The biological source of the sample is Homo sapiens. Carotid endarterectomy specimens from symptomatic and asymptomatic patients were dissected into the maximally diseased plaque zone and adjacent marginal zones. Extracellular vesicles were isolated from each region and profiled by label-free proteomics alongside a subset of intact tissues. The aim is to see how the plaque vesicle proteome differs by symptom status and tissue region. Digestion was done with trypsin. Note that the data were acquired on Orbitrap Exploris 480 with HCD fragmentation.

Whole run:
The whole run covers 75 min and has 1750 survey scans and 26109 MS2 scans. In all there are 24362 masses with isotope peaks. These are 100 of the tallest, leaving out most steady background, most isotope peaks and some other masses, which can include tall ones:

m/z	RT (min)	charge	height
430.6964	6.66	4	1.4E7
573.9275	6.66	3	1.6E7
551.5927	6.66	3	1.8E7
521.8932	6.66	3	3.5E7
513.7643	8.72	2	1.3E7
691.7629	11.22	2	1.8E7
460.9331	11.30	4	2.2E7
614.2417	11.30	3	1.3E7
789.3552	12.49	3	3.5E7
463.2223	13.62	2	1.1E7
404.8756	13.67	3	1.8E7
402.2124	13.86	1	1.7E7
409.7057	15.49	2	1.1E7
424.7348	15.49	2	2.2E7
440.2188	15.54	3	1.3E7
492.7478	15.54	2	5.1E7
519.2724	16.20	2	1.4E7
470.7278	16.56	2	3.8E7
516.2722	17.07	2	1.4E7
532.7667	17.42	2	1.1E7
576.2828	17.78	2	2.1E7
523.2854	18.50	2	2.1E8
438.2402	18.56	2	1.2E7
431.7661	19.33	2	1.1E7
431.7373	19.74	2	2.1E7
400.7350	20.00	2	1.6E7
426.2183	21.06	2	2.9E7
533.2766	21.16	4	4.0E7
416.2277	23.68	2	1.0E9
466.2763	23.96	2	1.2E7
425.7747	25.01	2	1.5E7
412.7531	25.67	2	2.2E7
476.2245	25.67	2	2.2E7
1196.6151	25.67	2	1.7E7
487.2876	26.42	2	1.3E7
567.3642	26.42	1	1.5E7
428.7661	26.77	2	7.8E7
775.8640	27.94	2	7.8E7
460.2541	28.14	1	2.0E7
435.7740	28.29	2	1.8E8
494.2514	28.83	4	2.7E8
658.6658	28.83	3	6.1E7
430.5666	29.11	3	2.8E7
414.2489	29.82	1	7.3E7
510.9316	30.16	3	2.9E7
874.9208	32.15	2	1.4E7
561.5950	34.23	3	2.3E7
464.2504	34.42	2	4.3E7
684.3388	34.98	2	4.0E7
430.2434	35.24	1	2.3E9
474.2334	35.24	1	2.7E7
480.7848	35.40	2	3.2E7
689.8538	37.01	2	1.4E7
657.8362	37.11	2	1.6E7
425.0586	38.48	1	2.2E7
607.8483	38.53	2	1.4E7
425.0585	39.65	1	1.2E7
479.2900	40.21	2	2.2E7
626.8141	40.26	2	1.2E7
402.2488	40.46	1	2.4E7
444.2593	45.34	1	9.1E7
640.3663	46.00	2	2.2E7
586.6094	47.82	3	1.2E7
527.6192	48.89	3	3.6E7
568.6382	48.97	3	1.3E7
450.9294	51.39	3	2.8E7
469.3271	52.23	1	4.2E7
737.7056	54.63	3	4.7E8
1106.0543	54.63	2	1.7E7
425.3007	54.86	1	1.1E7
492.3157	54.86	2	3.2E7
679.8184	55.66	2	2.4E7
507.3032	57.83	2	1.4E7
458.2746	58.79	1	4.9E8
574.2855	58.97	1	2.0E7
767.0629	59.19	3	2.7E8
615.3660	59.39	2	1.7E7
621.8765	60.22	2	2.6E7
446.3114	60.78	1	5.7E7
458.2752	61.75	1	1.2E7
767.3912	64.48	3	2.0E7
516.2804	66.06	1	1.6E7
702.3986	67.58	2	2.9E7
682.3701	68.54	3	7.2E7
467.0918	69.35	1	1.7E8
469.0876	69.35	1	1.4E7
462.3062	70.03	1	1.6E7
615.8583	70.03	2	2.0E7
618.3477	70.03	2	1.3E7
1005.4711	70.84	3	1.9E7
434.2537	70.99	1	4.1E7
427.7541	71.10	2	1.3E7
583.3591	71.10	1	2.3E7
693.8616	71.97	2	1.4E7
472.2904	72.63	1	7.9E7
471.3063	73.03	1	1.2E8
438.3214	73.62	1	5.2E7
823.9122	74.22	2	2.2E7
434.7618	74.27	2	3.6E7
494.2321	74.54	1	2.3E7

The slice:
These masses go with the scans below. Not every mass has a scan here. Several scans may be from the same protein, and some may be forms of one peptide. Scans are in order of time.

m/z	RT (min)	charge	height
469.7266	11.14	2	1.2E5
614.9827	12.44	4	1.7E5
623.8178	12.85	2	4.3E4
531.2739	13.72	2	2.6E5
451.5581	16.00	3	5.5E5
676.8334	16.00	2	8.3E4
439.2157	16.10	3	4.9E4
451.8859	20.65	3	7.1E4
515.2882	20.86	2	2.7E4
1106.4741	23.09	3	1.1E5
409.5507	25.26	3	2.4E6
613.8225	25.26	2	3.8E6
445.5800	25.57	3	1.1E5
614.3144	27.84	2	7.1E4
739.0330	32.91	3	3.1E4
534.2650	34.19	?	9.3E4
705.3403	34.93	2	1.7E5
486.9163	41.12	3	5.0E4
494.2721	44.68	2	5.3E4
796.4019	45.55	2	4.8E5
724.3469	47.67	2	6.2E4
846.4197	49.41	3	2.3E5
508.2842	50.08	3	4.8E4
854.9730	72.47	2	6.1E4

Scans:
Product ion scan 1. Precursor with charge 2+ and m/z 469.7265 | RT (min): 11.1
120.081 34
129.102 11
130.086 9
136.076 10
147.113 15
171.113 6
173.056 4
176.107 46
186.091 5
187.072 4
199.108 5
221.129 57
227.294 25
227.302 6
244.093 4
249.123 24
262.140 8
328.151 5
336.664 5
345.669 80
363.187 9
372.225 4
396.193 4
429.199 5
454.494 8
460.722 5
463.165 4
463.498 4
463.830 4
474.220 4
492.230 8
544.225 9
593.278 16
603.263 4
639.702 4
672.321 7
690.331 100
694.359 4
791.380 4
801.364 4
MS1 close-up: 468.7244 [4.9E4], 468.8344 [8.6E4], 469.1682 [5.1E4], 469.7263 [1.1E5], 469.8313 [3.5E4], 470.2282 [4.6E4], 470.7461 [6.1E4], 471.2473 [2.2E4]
Assignments: y1 = 147.113, y2 = 262.140, y3 = 363.187, y4 = 492.230, y5 = 593.278, y6 = 690.331, y6^2 = 345.669, y7 = 791.380, y7^2 = 396.193, b2 = 249.123, y1-18 = 129.102, y1-17 = 130.086, y4-18 = 474.220, y6-18 = 672.321, y6-18^2 = 336.664, a2 = 221.129, parent-18^2 = 460.722, int. TP-28 = 171.113, int. TP = 199.108, int. PTE = 328.151, int. TPTE = 429.199, int. PTETN[Deamidated] = 544.225, F immonium = 120.081
Likeliest peptide: FTPTETN[Deamidated]K [0.99]
Protein: Complement component C9 (C9, P02748)

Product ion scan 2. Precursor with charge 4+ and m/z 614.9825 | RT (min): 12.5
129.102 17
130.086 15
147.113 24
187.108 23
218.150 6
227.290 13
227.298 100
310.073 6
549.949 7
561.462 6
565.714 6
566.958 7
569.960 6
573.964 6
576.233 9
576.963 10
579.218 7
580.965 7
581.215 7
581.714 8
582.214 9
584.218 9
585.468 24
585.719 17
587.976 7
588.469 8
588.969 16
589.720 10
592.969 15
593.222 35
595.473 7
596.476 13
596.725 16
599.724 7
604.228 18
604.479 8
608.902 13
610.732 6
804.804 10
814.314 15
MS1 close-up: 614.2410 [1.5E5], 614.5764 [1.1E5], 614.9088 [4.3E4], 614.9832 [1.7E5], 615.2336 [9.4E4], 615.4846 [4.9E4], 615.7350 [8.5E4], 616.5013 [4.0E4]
Assignments: -
Likeliest peptide: not identified

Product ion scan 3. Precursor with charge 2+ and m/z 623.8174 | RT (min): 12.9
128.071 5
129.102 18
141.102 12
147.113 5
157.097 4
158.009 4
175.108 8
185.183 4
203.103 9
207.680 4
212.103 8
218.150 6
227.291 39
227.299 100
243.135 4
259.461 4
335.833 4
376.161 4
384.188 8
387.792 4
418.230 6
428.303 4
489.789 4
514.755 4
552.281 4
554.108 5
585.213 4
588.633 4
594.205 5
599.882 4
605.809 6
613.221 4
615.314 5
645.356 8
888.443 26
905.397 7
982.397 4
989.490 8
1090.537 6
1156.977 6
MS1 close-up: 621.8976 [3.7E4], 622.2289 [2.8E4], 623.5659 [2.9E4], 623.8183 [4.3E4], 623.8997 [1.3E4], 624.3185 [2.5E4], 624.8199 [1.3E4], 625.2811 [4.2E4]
Assignments: y1 = 147.113, y2 = 218.150, y4 = 418.230, y6 = 645.356, y8 = 888.443, y9 = 989.490, y10 = 1090.537, b2 = 157.097, a2 = 129.102
Likeliest peptide: GVTTDQVQAEAK [0.99]
Protein: Immunoglobulin heavy constant mu (IGHM, P01871) (or a close relative)

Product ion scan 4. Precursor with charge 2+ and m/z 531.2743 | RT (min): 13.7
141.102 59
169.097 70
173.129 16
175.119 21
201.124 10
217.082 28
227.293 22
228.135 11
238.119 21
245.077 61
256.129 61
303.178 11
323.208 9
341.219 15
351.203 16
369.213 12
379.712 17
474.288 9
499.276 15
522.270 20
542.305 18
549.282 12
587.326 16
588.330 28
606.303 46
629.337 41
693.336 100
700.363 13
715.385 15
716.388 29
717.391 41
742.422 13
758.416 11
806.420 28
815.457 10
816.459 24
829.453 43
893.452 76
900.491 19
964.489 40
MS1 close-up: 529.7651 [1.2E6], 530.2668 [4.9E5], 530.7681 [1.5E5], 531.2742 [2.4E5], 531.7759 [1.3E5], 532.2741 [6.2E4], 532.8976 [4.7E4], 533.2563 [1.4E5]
Assignments: y1 = 175.119, y5 = 549.282, y6 = 606.303, y7 = 693.336, y8 = 806.420, y9 = 893.452, y10 = 964.489, b2 = 169.097, b3 = 256.129, b4 = 369.213, y6-64 = 542.305, y7-64 = 629.337, y8-64 = 742.422, y9-64 = 829.453, y10-64 = 900.491, b3-18 = 238.119, b4-18 = 351.203, a2 = 141.102, a3 = 228.135, a4 = 341.219, parent-64^2 = 499.276, parent-18^2 = 522.270, int. SL-28 = 173.129, int. SL = 201.124
Likeliest peptide: PASLSGGAM[Oxidation]VR [0.99]
Protein: Complement C1q tumor necrosis factor-related protein 5 (C1QTNF5, Q9BXJ0)

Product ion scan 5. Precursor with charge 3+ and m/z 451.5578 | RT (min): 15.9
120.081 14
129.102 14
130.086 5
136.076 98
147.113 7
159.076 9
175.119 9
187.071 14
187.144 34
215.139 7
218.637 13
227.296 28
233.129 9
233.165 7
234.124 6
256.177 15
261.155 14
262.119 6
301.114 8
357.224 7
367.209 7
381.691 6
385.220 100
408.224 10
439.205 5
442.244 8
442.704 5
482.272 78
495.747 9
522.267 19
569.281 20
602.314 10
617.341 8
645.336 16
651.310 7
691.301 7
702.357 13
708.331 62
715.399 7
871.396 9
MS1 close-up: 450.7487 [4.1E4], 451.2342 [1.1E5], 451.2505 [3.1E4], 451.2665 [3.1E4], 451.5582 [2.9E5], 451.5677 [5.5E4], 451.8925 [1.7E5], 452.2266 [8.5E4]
Assignments: y1 = 147.113, y2 = 261.155, y3 = 408.224, y4 = 522.267, y5 = 651.310, y6 = 708.331, y7 = 871.396, b2 = 256.177, b3 = 385.220, b4 = 482.272, b5 = 645.336, b6 = 702.357, y1-18 = 129.102, y1-17 = 130.086, y6-17 = 691.301, b2-17^2 = 120.081, b3-18 = 367.209, b4-17^2 = 233.129, a3 = 357.224, a5 = 617.341, int. GE-28 = 159.076, int. GE = 187.071, int. NF-28 = 234.124, int. NF = 262.119, int. GEN = 301.114, Y immonium = 136.076
Likeliest peptide: RVEPYGENFNK [0.99]
Protein: Apolipoprotein A-IV (APOA4, P06727)

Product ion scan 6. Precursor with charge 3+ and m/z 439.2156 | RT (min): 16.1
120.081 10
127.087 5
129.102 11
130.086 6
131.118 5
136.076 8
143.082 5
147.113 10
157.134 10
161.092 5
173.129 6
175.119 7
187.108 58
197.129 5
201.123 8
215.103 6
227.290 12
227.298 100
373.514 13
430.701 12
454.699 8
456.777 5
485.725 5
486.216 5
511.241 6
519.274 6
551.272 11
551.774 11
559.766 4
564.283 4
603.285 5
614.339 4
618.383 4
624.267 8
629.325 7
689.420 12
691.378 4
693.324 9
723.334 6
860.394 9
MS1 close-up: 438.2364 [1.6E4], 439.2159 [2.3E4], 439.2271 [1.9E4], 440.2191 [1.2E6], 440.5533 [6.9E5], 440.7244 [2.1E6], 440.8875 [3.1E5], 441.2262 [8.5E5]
Assignments: y1 = 147.113, y5 = 624.267, y6 = 723.334, y7 = 860.394, y7^2 = 430.701, y9^2 = 551.272, b2 = 215.103, y1-18 = 129.102, y1-17 = 130.086, y8-18^2 = 485.725, y8-17^2 = 486.216, y9-64^2 = 519.274, a2 = 187.108, y9^2 M+1 = 551.774
Likeliest peptide: DVLQHVDSM[Oxidation]QK [0.99]
Protein: Monoglyceride lipase (MGLL, Q99685)

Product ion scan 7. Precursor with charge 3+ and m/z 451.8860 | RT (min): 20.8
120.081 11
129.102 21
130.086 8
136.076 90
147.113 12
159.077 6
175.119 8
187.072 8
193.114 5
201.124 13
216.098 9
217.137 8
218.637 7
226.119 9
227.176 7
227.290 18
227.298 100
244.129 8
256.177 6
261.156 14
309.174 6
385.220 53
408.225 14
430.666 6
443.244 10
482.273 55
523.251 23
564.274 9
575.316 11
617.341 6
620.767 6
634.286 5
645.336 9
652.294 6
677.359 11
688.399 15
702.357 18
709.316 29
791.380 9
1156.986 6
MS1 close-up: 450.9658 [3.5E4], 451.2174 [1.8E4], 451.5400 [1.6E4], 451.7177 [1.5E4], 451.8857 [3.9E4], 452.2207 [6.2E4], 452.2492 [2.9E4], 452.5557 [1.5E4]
Compared with scan 5, this peptide measures about 0.98 Da heavier. The peaks in common include that scan's b2, b3, b4, b5, b6, y1, y2 and y3. Moved by the same mass: scan 5's y4 to 523.251, y5 to 652.294, y6 to 709.316.
Assignments: y1 = 147.113, y2 = 261.156, y3 = 408.225, y4 = 523.251, y5 = 652.294, y6 = 709.316, b2 = 256.177, b3 = 385.220, b3^2 = 193.114, b4 = 482.273, b5 = 645.336, b6 = 702.357, y1-18 = 129.102, y1-17 = 130.086, y2-17 = 244.129, y5-18 = 634.286, b2-17^2 = 120.081, a5 = 617.341, int. GE-28 = 159.077, int. GE = 187.072, Y immonium = 136.076
Likeliest peptide: RVEPYGEN[Deamidated]FNK [0.99]
Protein: Apolipoprotein A-IV (APOA4, P06727)

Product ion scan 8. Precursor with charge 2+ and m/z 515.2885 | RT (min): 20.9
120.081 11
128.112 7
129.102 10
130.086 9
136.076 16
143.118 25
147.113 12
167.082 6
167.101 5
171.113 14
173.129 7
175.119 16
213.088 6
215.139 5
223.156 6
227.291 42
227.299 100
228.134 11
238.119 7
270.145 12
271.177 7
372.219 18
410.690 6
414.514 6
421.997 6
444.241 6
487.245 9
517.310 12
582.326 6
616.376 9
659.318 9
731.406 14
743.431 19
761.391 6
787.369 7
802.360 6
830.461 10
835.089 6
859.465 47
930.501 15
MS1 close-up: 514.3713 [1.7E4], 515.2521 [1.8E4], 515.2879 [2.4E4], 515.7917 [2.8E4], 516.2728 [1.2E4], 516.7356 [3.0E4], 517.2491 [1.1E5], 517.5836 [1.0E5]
Assignments: y1 = 175.119, y4 = 517.310, y5 = 616.376, y6 = 731.406, y8 = 859.465, y9 = 930.501, b2 = 171.113, b3 = 228.134, y2-17 = 271.177, a2 = 143.118
Likeliest peptide: VAGADVQTLR [0.99]
Protein: Sulfhydryl oxidase 1 (QSOX1, O00391)

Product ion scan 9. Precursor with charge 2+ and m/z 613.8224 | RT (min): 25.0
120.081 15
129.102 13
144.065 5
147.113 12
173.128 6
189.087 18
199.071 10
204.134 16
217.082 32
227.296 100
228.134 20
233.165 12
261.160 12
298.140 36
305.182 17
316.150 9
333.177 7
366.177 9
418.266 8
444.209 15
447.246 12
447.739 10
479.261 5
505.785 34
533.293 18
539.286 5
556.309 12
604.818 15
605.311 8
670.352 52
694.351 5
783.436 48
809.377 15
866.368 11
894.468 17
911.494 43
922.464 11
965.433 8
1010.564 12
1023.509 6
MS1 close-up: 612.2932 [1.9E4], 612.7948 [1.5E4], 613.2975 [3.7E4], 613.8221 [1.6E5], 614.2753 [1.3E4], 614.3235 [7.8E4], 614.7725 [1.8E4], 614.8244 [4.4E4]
Assignments: y1 = 147.113, y2 = 204.134, y3 = 305.182, y4 = 418.266, y5 = 533.293, y6 = 670.352, y7 = 783.436, y8 = 911.494, y9 = 1010.564, y9^2 = 505.785, y10^2 = 556.309, b2 = 217.082, b3 = 316.150, b4 = 444.209, b6 = 694.351, b7 = 809.377, b8 = 922.464, b9 = 1023.509, y1-18 = 129.102, y8-17 = 894.468, y8-18^2 = 447.246, y8-17^2 = 447.739, b2-18 = 199.071, b3-18 = 298.140, b5-18 = 539.286, a2 = 189.087, parent-18^2 = 604.818, parent-17^2 = 605.311, int. VQ = 228.134, int. IHD = 366.177, int. IHDI = 479.261
Likeliest peptide: DTVQIHDITGK [0.99]
Protein: Fibrinogen gamma chain (FGG, P02679)

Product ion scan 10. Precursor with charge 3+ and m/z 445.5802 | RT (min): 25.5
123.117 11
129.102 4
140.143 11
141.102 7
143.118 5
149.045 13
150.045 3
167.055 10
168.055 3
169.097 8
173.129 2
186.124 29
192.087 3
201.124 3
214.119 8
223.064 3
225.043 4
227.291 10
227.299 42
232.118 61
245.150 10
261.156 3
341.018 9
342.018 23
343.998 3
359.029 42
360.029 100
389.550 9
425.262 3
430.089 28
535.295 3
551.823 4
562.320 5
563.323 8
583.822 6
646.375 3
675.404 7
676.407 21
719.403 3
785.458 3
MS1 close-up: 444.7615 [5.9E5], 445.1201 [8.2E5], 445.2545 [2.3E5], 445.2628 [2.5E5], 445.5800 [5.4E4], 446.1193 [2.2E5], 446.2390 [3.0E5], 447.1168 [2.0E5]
Assignments: -
Likeliest peptide: no confident match

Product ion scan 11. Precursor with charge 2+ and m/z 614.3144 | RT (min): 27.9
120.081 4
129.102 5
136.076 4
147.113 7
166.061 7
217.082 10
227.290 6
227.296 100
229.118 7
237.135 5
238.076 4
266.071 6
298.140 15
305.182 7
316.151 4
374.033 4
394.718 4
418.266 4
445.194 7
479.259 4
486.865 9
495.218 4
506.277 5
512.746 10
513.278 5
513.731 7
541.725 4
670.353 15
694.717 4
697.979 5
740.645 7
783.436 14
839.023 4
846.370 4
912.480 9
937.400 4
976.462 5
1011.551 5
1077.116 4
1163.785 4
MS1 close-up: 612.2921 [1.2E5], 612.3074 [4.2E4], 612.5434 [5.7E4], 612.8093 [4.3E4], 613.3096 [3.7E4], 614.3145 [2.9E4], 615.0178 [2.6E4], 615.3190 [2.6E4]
Against scan 9, the neutral mass is about 0.98 Da heavier. Shared peaks include that scan's b2, b3, y1, y3, y4, y6 and y7. Shifted by that mass, divided by the ion's charge: that scan's b4 to 445.194, y8 to 912.480, y9 to 1011.551, y9^2 to 506.277.
Assignments: y1 = 147.113, y3 = 305.182, y4 = 418.266, y6 = 670.353, y7 = 783.436, y8 = 912.480, y9 = 1011.551, y9^2 = 506.277, b2 = 217.082, b3 = 316.151, b4 = 445.194, b9^2 = 512.746, y1-18 = 129.102, b3-18 = 298.140, int. VQ[Deamidated]IH = 479.259, int. Q[Deamidated]IHD = 495.218
Likeliest peptide: DTVQ[Deamidated]IHDITGK [0.99]
Protein: Fibrinogen gamma chain (FGG, P02679)

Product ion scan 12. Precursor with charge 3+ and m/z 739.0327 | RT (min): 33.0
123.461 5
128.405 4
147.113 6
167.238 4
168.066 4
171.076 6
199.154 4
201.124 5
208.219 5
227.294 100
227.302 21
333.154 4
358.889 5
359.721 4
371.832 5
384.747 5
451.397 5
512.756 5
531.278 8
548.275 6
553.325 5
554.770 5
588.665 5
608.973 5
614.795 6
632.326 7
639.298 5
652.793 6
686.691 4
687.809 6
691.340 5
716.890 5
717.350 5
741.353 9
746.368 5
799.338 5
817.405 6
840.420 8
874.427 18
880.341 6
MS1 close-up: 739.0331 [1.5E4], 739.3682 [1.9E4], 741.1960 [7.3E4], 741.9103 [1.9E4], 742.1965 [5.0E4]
Assignments: y1 = 147.113, y5 = 531.278, y6 = 632.326, y7 = 746.368, y8 = 817.405, y9 = 874.427, b7 = 741.353, b8 = 840.420, b12^2 = 614.795, b10-18^2 = 512.756, b11-18^2 = 548.275, b14-17^2 = 691.340
Likeliest peptide: LRDGSPDVTTADIGANTPDATK [0.90]
Protein: N-acetylmuramoyl-L-alanine amidase (PGLYRP2, Q96PD5)

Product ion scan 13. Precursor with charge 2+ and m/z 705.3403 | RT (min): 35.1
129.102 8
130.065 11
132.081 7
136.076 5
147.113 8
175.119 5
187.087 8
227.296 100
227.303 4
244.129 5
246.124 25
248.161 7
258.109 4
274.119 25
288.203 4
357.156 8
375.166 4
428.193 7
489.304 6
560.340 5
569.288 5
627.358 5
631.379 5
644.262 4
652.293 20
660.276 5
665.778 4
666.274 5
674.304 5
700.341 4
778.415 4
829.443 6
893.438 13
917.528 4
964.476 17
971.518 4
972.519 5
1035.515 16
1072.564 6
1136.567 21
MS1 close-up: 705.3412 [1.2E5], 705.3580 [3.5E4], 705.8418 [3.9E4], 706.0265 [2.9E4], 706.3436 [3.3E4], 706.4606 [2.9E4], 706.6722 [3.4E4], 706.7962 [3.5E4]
Assignments: y1 = 147.113, y2 = 248.161, y4 = 489.304, y5 = 560.340, y6 = 631.379, y7 = 778.415, y8 = 893.438, y9 = 964.476, y10 = 1035.515, y11 = 1136.567, b2 = 274.119, b3 = 375.166, y1-18 = 129.102, y8-64 = 829.443, y10-64 = 971.518, y11-64 = 1072.564, b3-18 = 357.156, b4-18 = 428.193, a2 = 246.124, int. TAA = 244.129, int. AAD = 258.109
Likeliest peptide: SWTAADM[Oxidation]AAQITK [0.99]
Protein: HLA class I histocompatibility antigen, A alpha chain (HLA-A, P04439) (or a close relative)

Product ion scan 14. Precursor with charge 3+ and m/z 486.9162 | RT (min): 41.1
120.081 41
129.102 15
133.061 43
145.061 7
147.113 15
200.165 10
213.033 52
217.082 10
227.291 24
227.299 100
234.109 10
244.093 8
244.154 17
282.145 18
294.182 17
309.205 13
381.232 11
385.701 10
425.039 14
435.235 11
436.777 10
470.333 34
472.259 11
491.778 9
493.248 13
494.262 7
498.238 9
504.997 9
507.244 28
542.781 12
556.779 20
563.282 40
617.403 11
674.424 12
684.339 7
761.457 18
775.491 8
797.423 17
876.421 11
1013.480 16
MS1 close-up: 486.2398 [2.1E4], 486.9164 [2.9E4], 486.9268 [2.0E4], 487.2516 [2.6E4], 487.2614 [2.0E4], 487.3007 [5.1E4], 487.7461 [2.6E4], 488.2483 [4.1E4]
Assignments: y1 = 133.061, y2 = 234.109, b2 = 244.093, b7 = 876.421, b8 = 1013.480, b8^2 = 507.244, b9^2 = 556.779, y2-17 = 217.082, b8-18^2 = 498.238, F immonium = 120.081
Likeliest peptide: DQTIRFDHVITN [0.99]
Protein: Complement C1q subcomponent subunit B (C1QB, P02746)

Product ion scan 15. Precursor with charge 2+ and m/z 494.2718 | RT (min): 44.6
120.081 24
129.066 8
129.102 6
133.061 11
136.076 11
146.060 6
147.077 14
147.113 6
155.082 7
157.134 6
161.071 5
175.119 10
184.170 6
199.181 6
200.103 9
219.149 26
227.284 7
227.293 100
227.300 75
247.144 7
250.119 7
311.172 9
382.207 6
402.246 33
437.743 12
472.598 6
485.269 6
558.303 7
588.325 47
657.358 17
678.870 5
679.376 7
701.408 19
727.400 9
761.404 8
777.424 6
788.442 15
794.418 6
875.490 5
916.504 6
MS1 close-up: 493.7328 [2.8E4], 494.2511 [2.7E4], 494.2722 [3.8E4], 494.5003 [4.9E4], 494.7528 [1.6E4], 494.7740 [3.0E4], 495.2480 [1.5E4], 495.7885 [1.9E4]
Assignments: y1 = 175.119, y4 = 402.246, y5 = 588.325, y6 = 701.408, y7 = 788.442, y9 = 916.504, b2 = 129.066, b3 = 200.103, b5-18 = 382.207, parent-18^2 = 485.269
Likeliest peptide: AGASLWGGLR [0.99]
Protein: Integrin alpha-5 (ITGA5, P08648)

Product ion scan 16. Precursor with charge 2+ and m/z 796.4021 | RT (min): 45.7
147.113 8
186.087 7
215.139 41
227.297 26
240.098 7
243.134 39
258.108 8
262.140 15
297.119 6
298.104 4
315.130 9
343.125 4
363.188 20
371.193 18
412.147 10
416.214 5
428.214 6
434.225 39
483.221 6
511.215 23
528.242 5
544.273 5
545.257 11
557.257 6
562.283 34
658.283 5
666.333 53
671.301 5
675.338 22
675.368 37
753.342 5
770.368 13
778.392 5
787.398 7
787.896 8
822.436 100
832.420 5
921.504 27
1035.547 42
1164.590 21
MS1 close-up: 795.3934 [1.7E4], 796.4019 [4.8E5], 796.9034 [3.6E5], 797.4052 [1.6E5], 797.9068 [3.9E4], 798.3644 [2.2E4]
Assignments: y1 = 147.113, y2 = 262.140, y3 = 363.188, y4 = 434.225, y5 = 562.283, y6 = 675.368, y7 = 822.436, y8 = 921.504, y9 = 1035.547, y10 = 1164.590, y12^2 = 675.338, b2 = 243.134, b3 = 371.193, b4 = 428.214, b5 = 557.257, b6 = 671.301, b7 = 770.368, y4-18 = 416.214, y5-18 = 544.273, y5-17 = 545.257, y12-18^2 = 666.333, b7-17 = 753.342, a2 = 215.139, parent-18^2 = 787.398, parent-17^2 = 787.896, int. QG = 186.087, int. EQ-18 = 240.098, int. EQ = 258.108, int. EQG-18 = 297.119, int. EQG = 315.130
Likeliest peptide: LEQGENVFLQATDK [0.99]
Protein: Complement C1q subcomponent subunit B (C1QB, P02746)

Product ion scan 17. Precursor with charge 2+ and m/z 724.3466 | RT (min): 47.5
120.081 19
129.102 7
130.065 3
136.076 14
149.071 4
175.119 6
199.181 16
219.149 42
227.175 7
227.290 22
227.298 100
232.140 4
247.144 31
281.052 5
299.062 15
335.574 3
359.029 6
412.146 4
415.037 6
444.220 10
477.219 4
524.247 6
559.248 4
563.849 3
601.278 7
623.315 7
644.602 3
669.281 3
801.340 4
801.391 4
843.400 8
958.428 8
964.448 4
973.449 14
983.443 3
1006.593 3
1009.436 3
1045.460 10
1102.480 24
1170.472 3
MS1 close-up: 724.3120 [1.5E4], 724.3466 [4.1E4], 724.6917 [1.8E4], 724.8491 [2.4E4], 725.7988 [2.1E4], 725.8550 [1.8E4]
Assignments: y1 = 175.119, y2 = 232.140, y4 = 524.247, y5 = 623.315, y7 = 843.400, y8 = 958.428, y9 = 1045.460, y10 = 1102.480, y11^2 = 601.278, b2 = 247.144, a2 = 219.149, F immonium = 120.081, Y immonium = 136.076
Likeliest peptide: FVVGSDGYVYEGR [0.99]
Protein: N-acetylmuramoyl-L-alanine amidase (PGLYRP2, Q96PD5)

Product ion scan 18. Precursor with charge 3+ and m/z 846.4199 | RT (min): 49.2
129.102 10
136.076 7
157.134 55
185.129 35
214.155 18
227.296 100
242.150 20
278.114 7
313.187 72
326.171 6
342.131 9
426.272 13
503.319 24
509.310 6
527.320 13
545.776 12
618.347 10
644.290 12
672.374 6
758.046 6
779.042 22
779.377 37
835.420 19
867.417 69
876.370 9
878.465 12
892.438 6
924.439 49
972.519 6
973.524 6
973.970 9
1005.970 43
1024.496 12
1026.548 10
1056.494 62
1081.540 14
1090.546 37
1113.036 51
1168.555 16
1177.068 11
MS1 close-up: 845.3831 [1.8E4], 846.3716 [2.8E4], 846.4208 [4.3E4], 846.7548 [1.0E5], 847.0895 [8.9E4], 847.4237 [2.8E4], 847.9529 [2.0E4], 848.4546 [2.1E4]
Assignments: y5 = 503.319, y6 = 618.347, y8 = 878.465, y10 = 1090.546, y10^2 = 545.776, y16^2 = 867.417, y17^2 = 924.439, y18^2 = 1005.970, y19^2 = 1056.494, y20^2 = 1113.036, y21^2 = 1177.068, b2 = 185.129, b3 = 313.187, b4 = 426.272, b5 = 527.320, y1-18 = 129.102, y10-64 = 1026.548, y16-64^2 = 835.420, y17-64^2 = 892.438, y18-64^2 = 973.970, y19-64^2 = 1024.496, y21-17^2 = 1168.555, b5-18 = 509.310, b6-18 = 672.374, a2 = 157.134, int. IQ-28 = 214.155, int. IQ = 242.150, int. YN = 278.114, int. PDE = 342.131, int. PDESSK = 644.290, Y immonium = 136.076
Likeliest peptide: AIQLTYNPDESSKPN[Deamidated]M[Oxidation]IDAATLK [0.90]
Protein: Fibrinogen gamma chain (FGG, P02679)

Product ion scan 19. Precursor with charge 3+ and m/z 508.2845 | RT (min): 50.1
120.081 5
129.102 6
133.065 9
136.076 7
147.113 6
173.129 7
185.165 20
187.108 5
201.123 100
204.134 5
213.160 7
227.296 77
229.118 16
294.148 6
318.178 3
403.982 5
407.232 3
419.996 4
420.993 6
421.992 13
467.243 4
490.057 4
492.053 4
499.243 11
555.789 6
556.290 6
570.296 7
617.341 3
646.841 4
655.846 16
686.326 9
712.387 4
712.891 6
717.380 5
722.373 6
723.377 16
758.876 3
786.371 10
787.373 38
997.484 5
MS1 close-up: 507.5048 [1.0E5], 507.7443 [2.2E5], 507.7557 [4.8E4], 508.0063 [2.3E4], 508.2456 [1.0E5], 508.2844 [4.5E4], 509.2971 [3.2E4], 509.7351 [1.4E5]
Assignments: y1 = 147.113, y2 = 204.134, y3 = 318.178, y5 = 617.341, y8 = 997.484, y8^2 = 499.243, y9^2 = 555.789, y11^2 = 655.846, y12^2 = 712.387, b2 = 213.160, y1-18 = 129.102, y2-17 = 187.108, y11-18^2 = 646.841, a2 = 185.165, y9^2 M+1 = 556.290, y12^2 M+1 = 712.891
Likeliest peptide: VLTVLHQDWLNGK [0.99]
Protein: Immunoglobulin gamma-1 heavy chain (P0DOX5) (or a close relative)

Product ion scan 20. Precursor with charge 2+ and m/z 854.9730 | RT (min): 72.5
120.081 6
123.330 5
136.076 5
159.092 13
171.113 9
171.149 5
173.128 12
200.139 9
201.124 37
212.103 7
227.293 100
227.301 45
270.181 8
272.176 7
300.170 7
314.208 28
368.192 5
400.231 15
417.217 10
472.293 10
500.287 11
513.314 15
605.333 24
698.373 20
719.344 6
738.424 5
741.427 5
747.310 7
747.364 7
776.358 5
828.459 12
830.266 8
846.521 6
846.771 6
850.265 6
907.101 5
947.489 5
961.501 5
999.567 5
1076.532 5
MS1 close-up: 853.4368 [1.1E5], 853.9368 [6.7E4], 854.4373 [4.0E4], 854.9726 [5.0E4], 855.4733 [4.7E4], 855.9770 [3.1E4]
Assignments: y4 = 400.231, y5 = 513.314, y7 = 741.427, y8 = 828.459, y12^2 = 605.333, y13^2 = 698.373, b2 = 201.124, b3 = 314.208, b4 = 500.287, a2 = 173.128, a4 = 472.293, W immonium = 159.092
Likeliest peptide: TVLWPNGLSLDIPAGR [0.90]
Protein: Prolow-density lipoprotein receptor-related protein 1 (LRP1, Q07954)

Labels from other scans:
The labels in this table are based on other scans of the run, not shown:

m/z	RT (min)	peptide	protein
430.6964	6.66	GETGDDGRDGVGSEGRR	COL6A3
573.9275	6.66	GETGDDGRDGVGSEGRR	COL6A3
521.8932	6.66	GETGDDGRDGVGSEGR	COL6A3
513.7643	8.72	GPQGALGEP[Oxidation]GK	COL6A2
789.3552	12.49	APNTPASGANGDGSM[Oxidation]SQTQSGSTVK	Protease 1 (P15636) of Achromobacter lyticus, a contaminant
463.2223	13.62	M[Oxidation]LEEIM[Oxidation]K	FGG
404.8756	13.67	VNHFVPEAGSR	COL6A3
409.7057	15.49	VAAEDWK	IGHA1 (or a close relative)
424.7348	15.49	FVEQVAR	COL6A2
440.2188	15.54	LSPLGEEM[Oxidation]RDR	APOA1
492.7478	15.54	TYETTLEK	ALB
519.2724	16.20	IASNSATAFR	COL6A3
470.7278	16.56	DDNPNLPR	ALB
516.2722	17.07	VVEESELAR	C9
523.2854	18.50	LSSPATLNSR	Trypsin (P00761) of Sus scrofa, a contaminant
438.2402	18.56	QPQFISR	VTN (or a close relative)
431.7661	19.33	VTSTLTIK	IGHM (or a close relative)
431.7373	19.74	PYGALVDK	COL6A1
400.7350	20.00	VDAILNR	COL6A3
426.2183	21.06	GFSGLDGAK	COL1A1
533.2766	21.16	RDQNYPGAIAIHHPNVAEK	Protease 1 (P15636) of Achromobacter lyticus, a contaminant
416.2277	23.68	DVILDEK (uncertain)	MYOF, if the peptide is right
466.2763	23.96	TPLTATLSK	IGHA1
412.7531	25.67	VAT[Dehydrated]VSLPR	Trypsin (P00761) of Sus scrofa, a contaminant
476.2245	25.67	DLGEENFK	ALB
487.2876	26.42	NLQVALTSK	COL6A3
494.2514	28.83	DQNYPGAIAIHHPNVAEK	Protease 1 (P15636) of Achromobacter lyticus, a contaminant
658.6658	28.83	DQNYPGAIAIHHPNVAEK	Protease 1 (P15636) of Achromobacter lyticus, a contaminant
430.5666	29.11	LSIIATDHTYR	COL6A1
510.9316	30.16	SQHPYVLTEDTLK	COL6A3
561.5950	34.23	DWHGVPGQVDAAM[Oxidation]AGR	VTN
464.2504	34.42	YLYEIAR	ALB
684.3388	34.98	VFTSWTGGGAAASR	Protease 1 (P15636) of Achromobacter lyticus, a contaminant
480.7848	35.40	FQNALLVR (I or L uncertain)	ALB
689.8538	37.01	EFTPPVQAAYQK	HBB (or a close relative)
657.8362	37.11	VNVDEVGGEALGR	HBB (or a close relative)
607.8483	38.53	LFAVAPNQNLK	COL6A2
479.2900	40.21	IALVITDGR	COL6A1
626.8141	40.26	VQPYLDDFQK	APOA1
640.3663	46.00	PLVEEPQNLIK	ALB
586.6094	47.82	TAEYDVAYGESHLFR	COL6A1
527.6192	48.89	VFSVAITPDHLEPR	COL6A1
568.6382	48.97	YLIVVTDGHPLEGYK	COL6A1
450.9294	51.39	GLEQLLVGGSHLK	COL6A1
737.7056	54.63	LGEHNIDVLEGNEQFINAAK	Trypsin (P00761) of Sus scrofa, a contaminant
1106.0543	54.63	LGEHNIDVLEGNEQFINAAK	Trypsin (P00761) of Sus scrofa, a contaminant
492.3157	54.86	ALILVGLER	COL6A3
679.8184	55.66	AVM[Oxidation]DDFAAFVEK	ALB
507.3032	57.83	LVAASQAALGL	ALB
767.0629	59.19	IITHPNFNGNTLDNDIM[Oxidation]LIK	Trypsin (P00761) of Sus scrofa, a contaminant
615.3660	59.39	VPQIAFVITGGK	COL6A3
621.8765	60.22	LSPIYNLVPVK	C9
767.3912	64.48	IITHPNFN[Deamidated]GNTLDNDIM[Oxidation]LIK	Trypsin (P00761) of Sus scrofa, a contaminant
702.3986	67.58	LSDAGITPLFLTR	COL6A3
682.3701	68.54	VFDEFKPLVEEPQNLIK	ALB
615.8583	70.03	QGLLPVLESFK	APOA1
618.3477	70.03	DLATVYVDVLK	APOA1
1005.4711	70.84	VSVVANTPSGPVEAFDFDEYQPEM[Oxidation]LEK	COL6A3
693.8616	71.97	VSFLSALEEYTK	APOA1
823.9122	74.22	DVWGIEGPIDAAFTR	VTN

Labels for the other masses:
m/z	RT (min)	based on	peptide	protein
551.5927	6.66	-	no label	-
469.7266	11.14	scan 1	FTPTETN[Deamidated]K	C9
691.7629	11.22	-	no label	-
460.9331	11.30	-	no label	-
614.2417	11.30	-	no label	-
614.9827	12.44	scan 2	no label	-
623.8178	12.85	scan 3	GVTTDQVQAEAK	IGHM (or a close relative)
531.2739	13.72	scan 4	PASLSGGAM[Oxidation]VR	C1QTNF5
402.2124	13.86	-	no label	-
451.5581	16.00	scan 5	RVEPYGENFNK	APOA4
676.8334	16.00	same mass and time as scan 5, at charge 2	RVEPYGENFNK	APOA4
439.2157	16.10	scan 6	DVLQHVDSM[Oxidation]QK	MGLL
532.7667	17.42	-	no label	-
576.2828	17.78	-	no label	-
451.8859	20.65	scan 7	RVEPYGEN[Deamidated]FNK	APOA4
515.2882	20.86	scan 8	VAGADVQTLR	QSOX1
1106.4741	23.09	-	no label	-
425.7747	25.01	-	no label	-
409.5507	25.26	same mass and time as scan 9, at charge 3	DTVQIHDITGK	FGG
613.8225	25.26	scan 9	DTVQIHDITGK	FGG
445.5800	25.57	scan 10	no label	-
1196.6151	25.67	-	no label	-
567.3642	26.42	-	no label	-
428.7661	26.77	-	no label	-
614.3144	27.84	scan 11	DTVQ[Deamidated]IHDITGK	FGG
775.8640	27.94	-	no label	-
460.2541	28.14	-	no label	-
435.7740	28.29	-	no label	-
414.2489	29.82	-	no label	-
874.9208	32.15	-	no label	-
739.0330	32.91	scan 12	LRDGSPDVTTADIGANTPDATK	PGLYRP2
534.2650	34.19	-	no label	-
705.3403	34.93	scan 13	SWTAADM[Oxidation]AAQITK	HLA-A (or a close relative)
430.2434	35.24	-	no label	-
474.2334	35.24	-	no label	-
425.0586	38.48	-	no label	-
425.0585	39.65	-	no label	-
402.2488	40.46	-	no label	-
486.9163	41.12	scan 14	DQTIRFDHVITN	C1QB
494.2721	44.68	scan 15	AGASLWGGLR	ITGA5
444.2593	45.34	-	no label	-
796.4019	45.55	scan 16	LEQGENVFLQATDK	C1QB
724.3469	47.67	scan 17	FVVGSDGYVYEGR	PGLYRP2
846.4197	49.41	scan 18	AIQLTYNPDESSKPN[Deamidated]M[Oxidation]IDAATLK	FGG
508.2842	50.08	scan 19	VLTVLHQDWLNGK	Immunoglobulin gamma-1 heavy chain (P0DOX5) (or a close relative)
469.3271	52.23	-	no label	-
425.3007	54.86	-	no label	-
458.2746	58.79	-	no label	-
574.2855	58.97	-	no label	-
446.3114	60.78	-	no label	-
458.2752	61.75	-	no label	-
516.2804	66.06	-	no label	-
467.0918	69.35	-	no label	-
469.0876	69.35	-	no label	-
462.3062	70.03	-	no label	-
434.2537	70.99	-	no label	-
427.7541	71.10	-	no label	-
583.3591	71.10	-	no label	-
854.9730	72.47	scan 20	TVLWPNGLSLDIPAGR	LRP1
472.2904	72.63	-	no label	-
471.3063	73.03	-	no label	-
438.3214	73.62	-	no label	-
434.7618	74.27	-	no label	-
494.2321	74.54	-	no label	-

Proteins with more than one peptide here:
- Scans 9, 11 and 18: 2 peptides of Fibrinogen gamma chain (FGG, P02679). These scans cover residues 89-111 and 167-177 of its 453 residues.
- Scans 12 and 17: 2 peptides of N-acetylmuramoyl-L-alanine amidase (PGLYRP2, Q96PD5). These scans cover residues 173-194 and 449-461 of its 576 residues.
- Scans 14 and 16: 2 peptides of Complement C1q subcomponent subunit B (C1QB, P02746). These scans cover residues 137-148 and 216-229 of its 253 residues.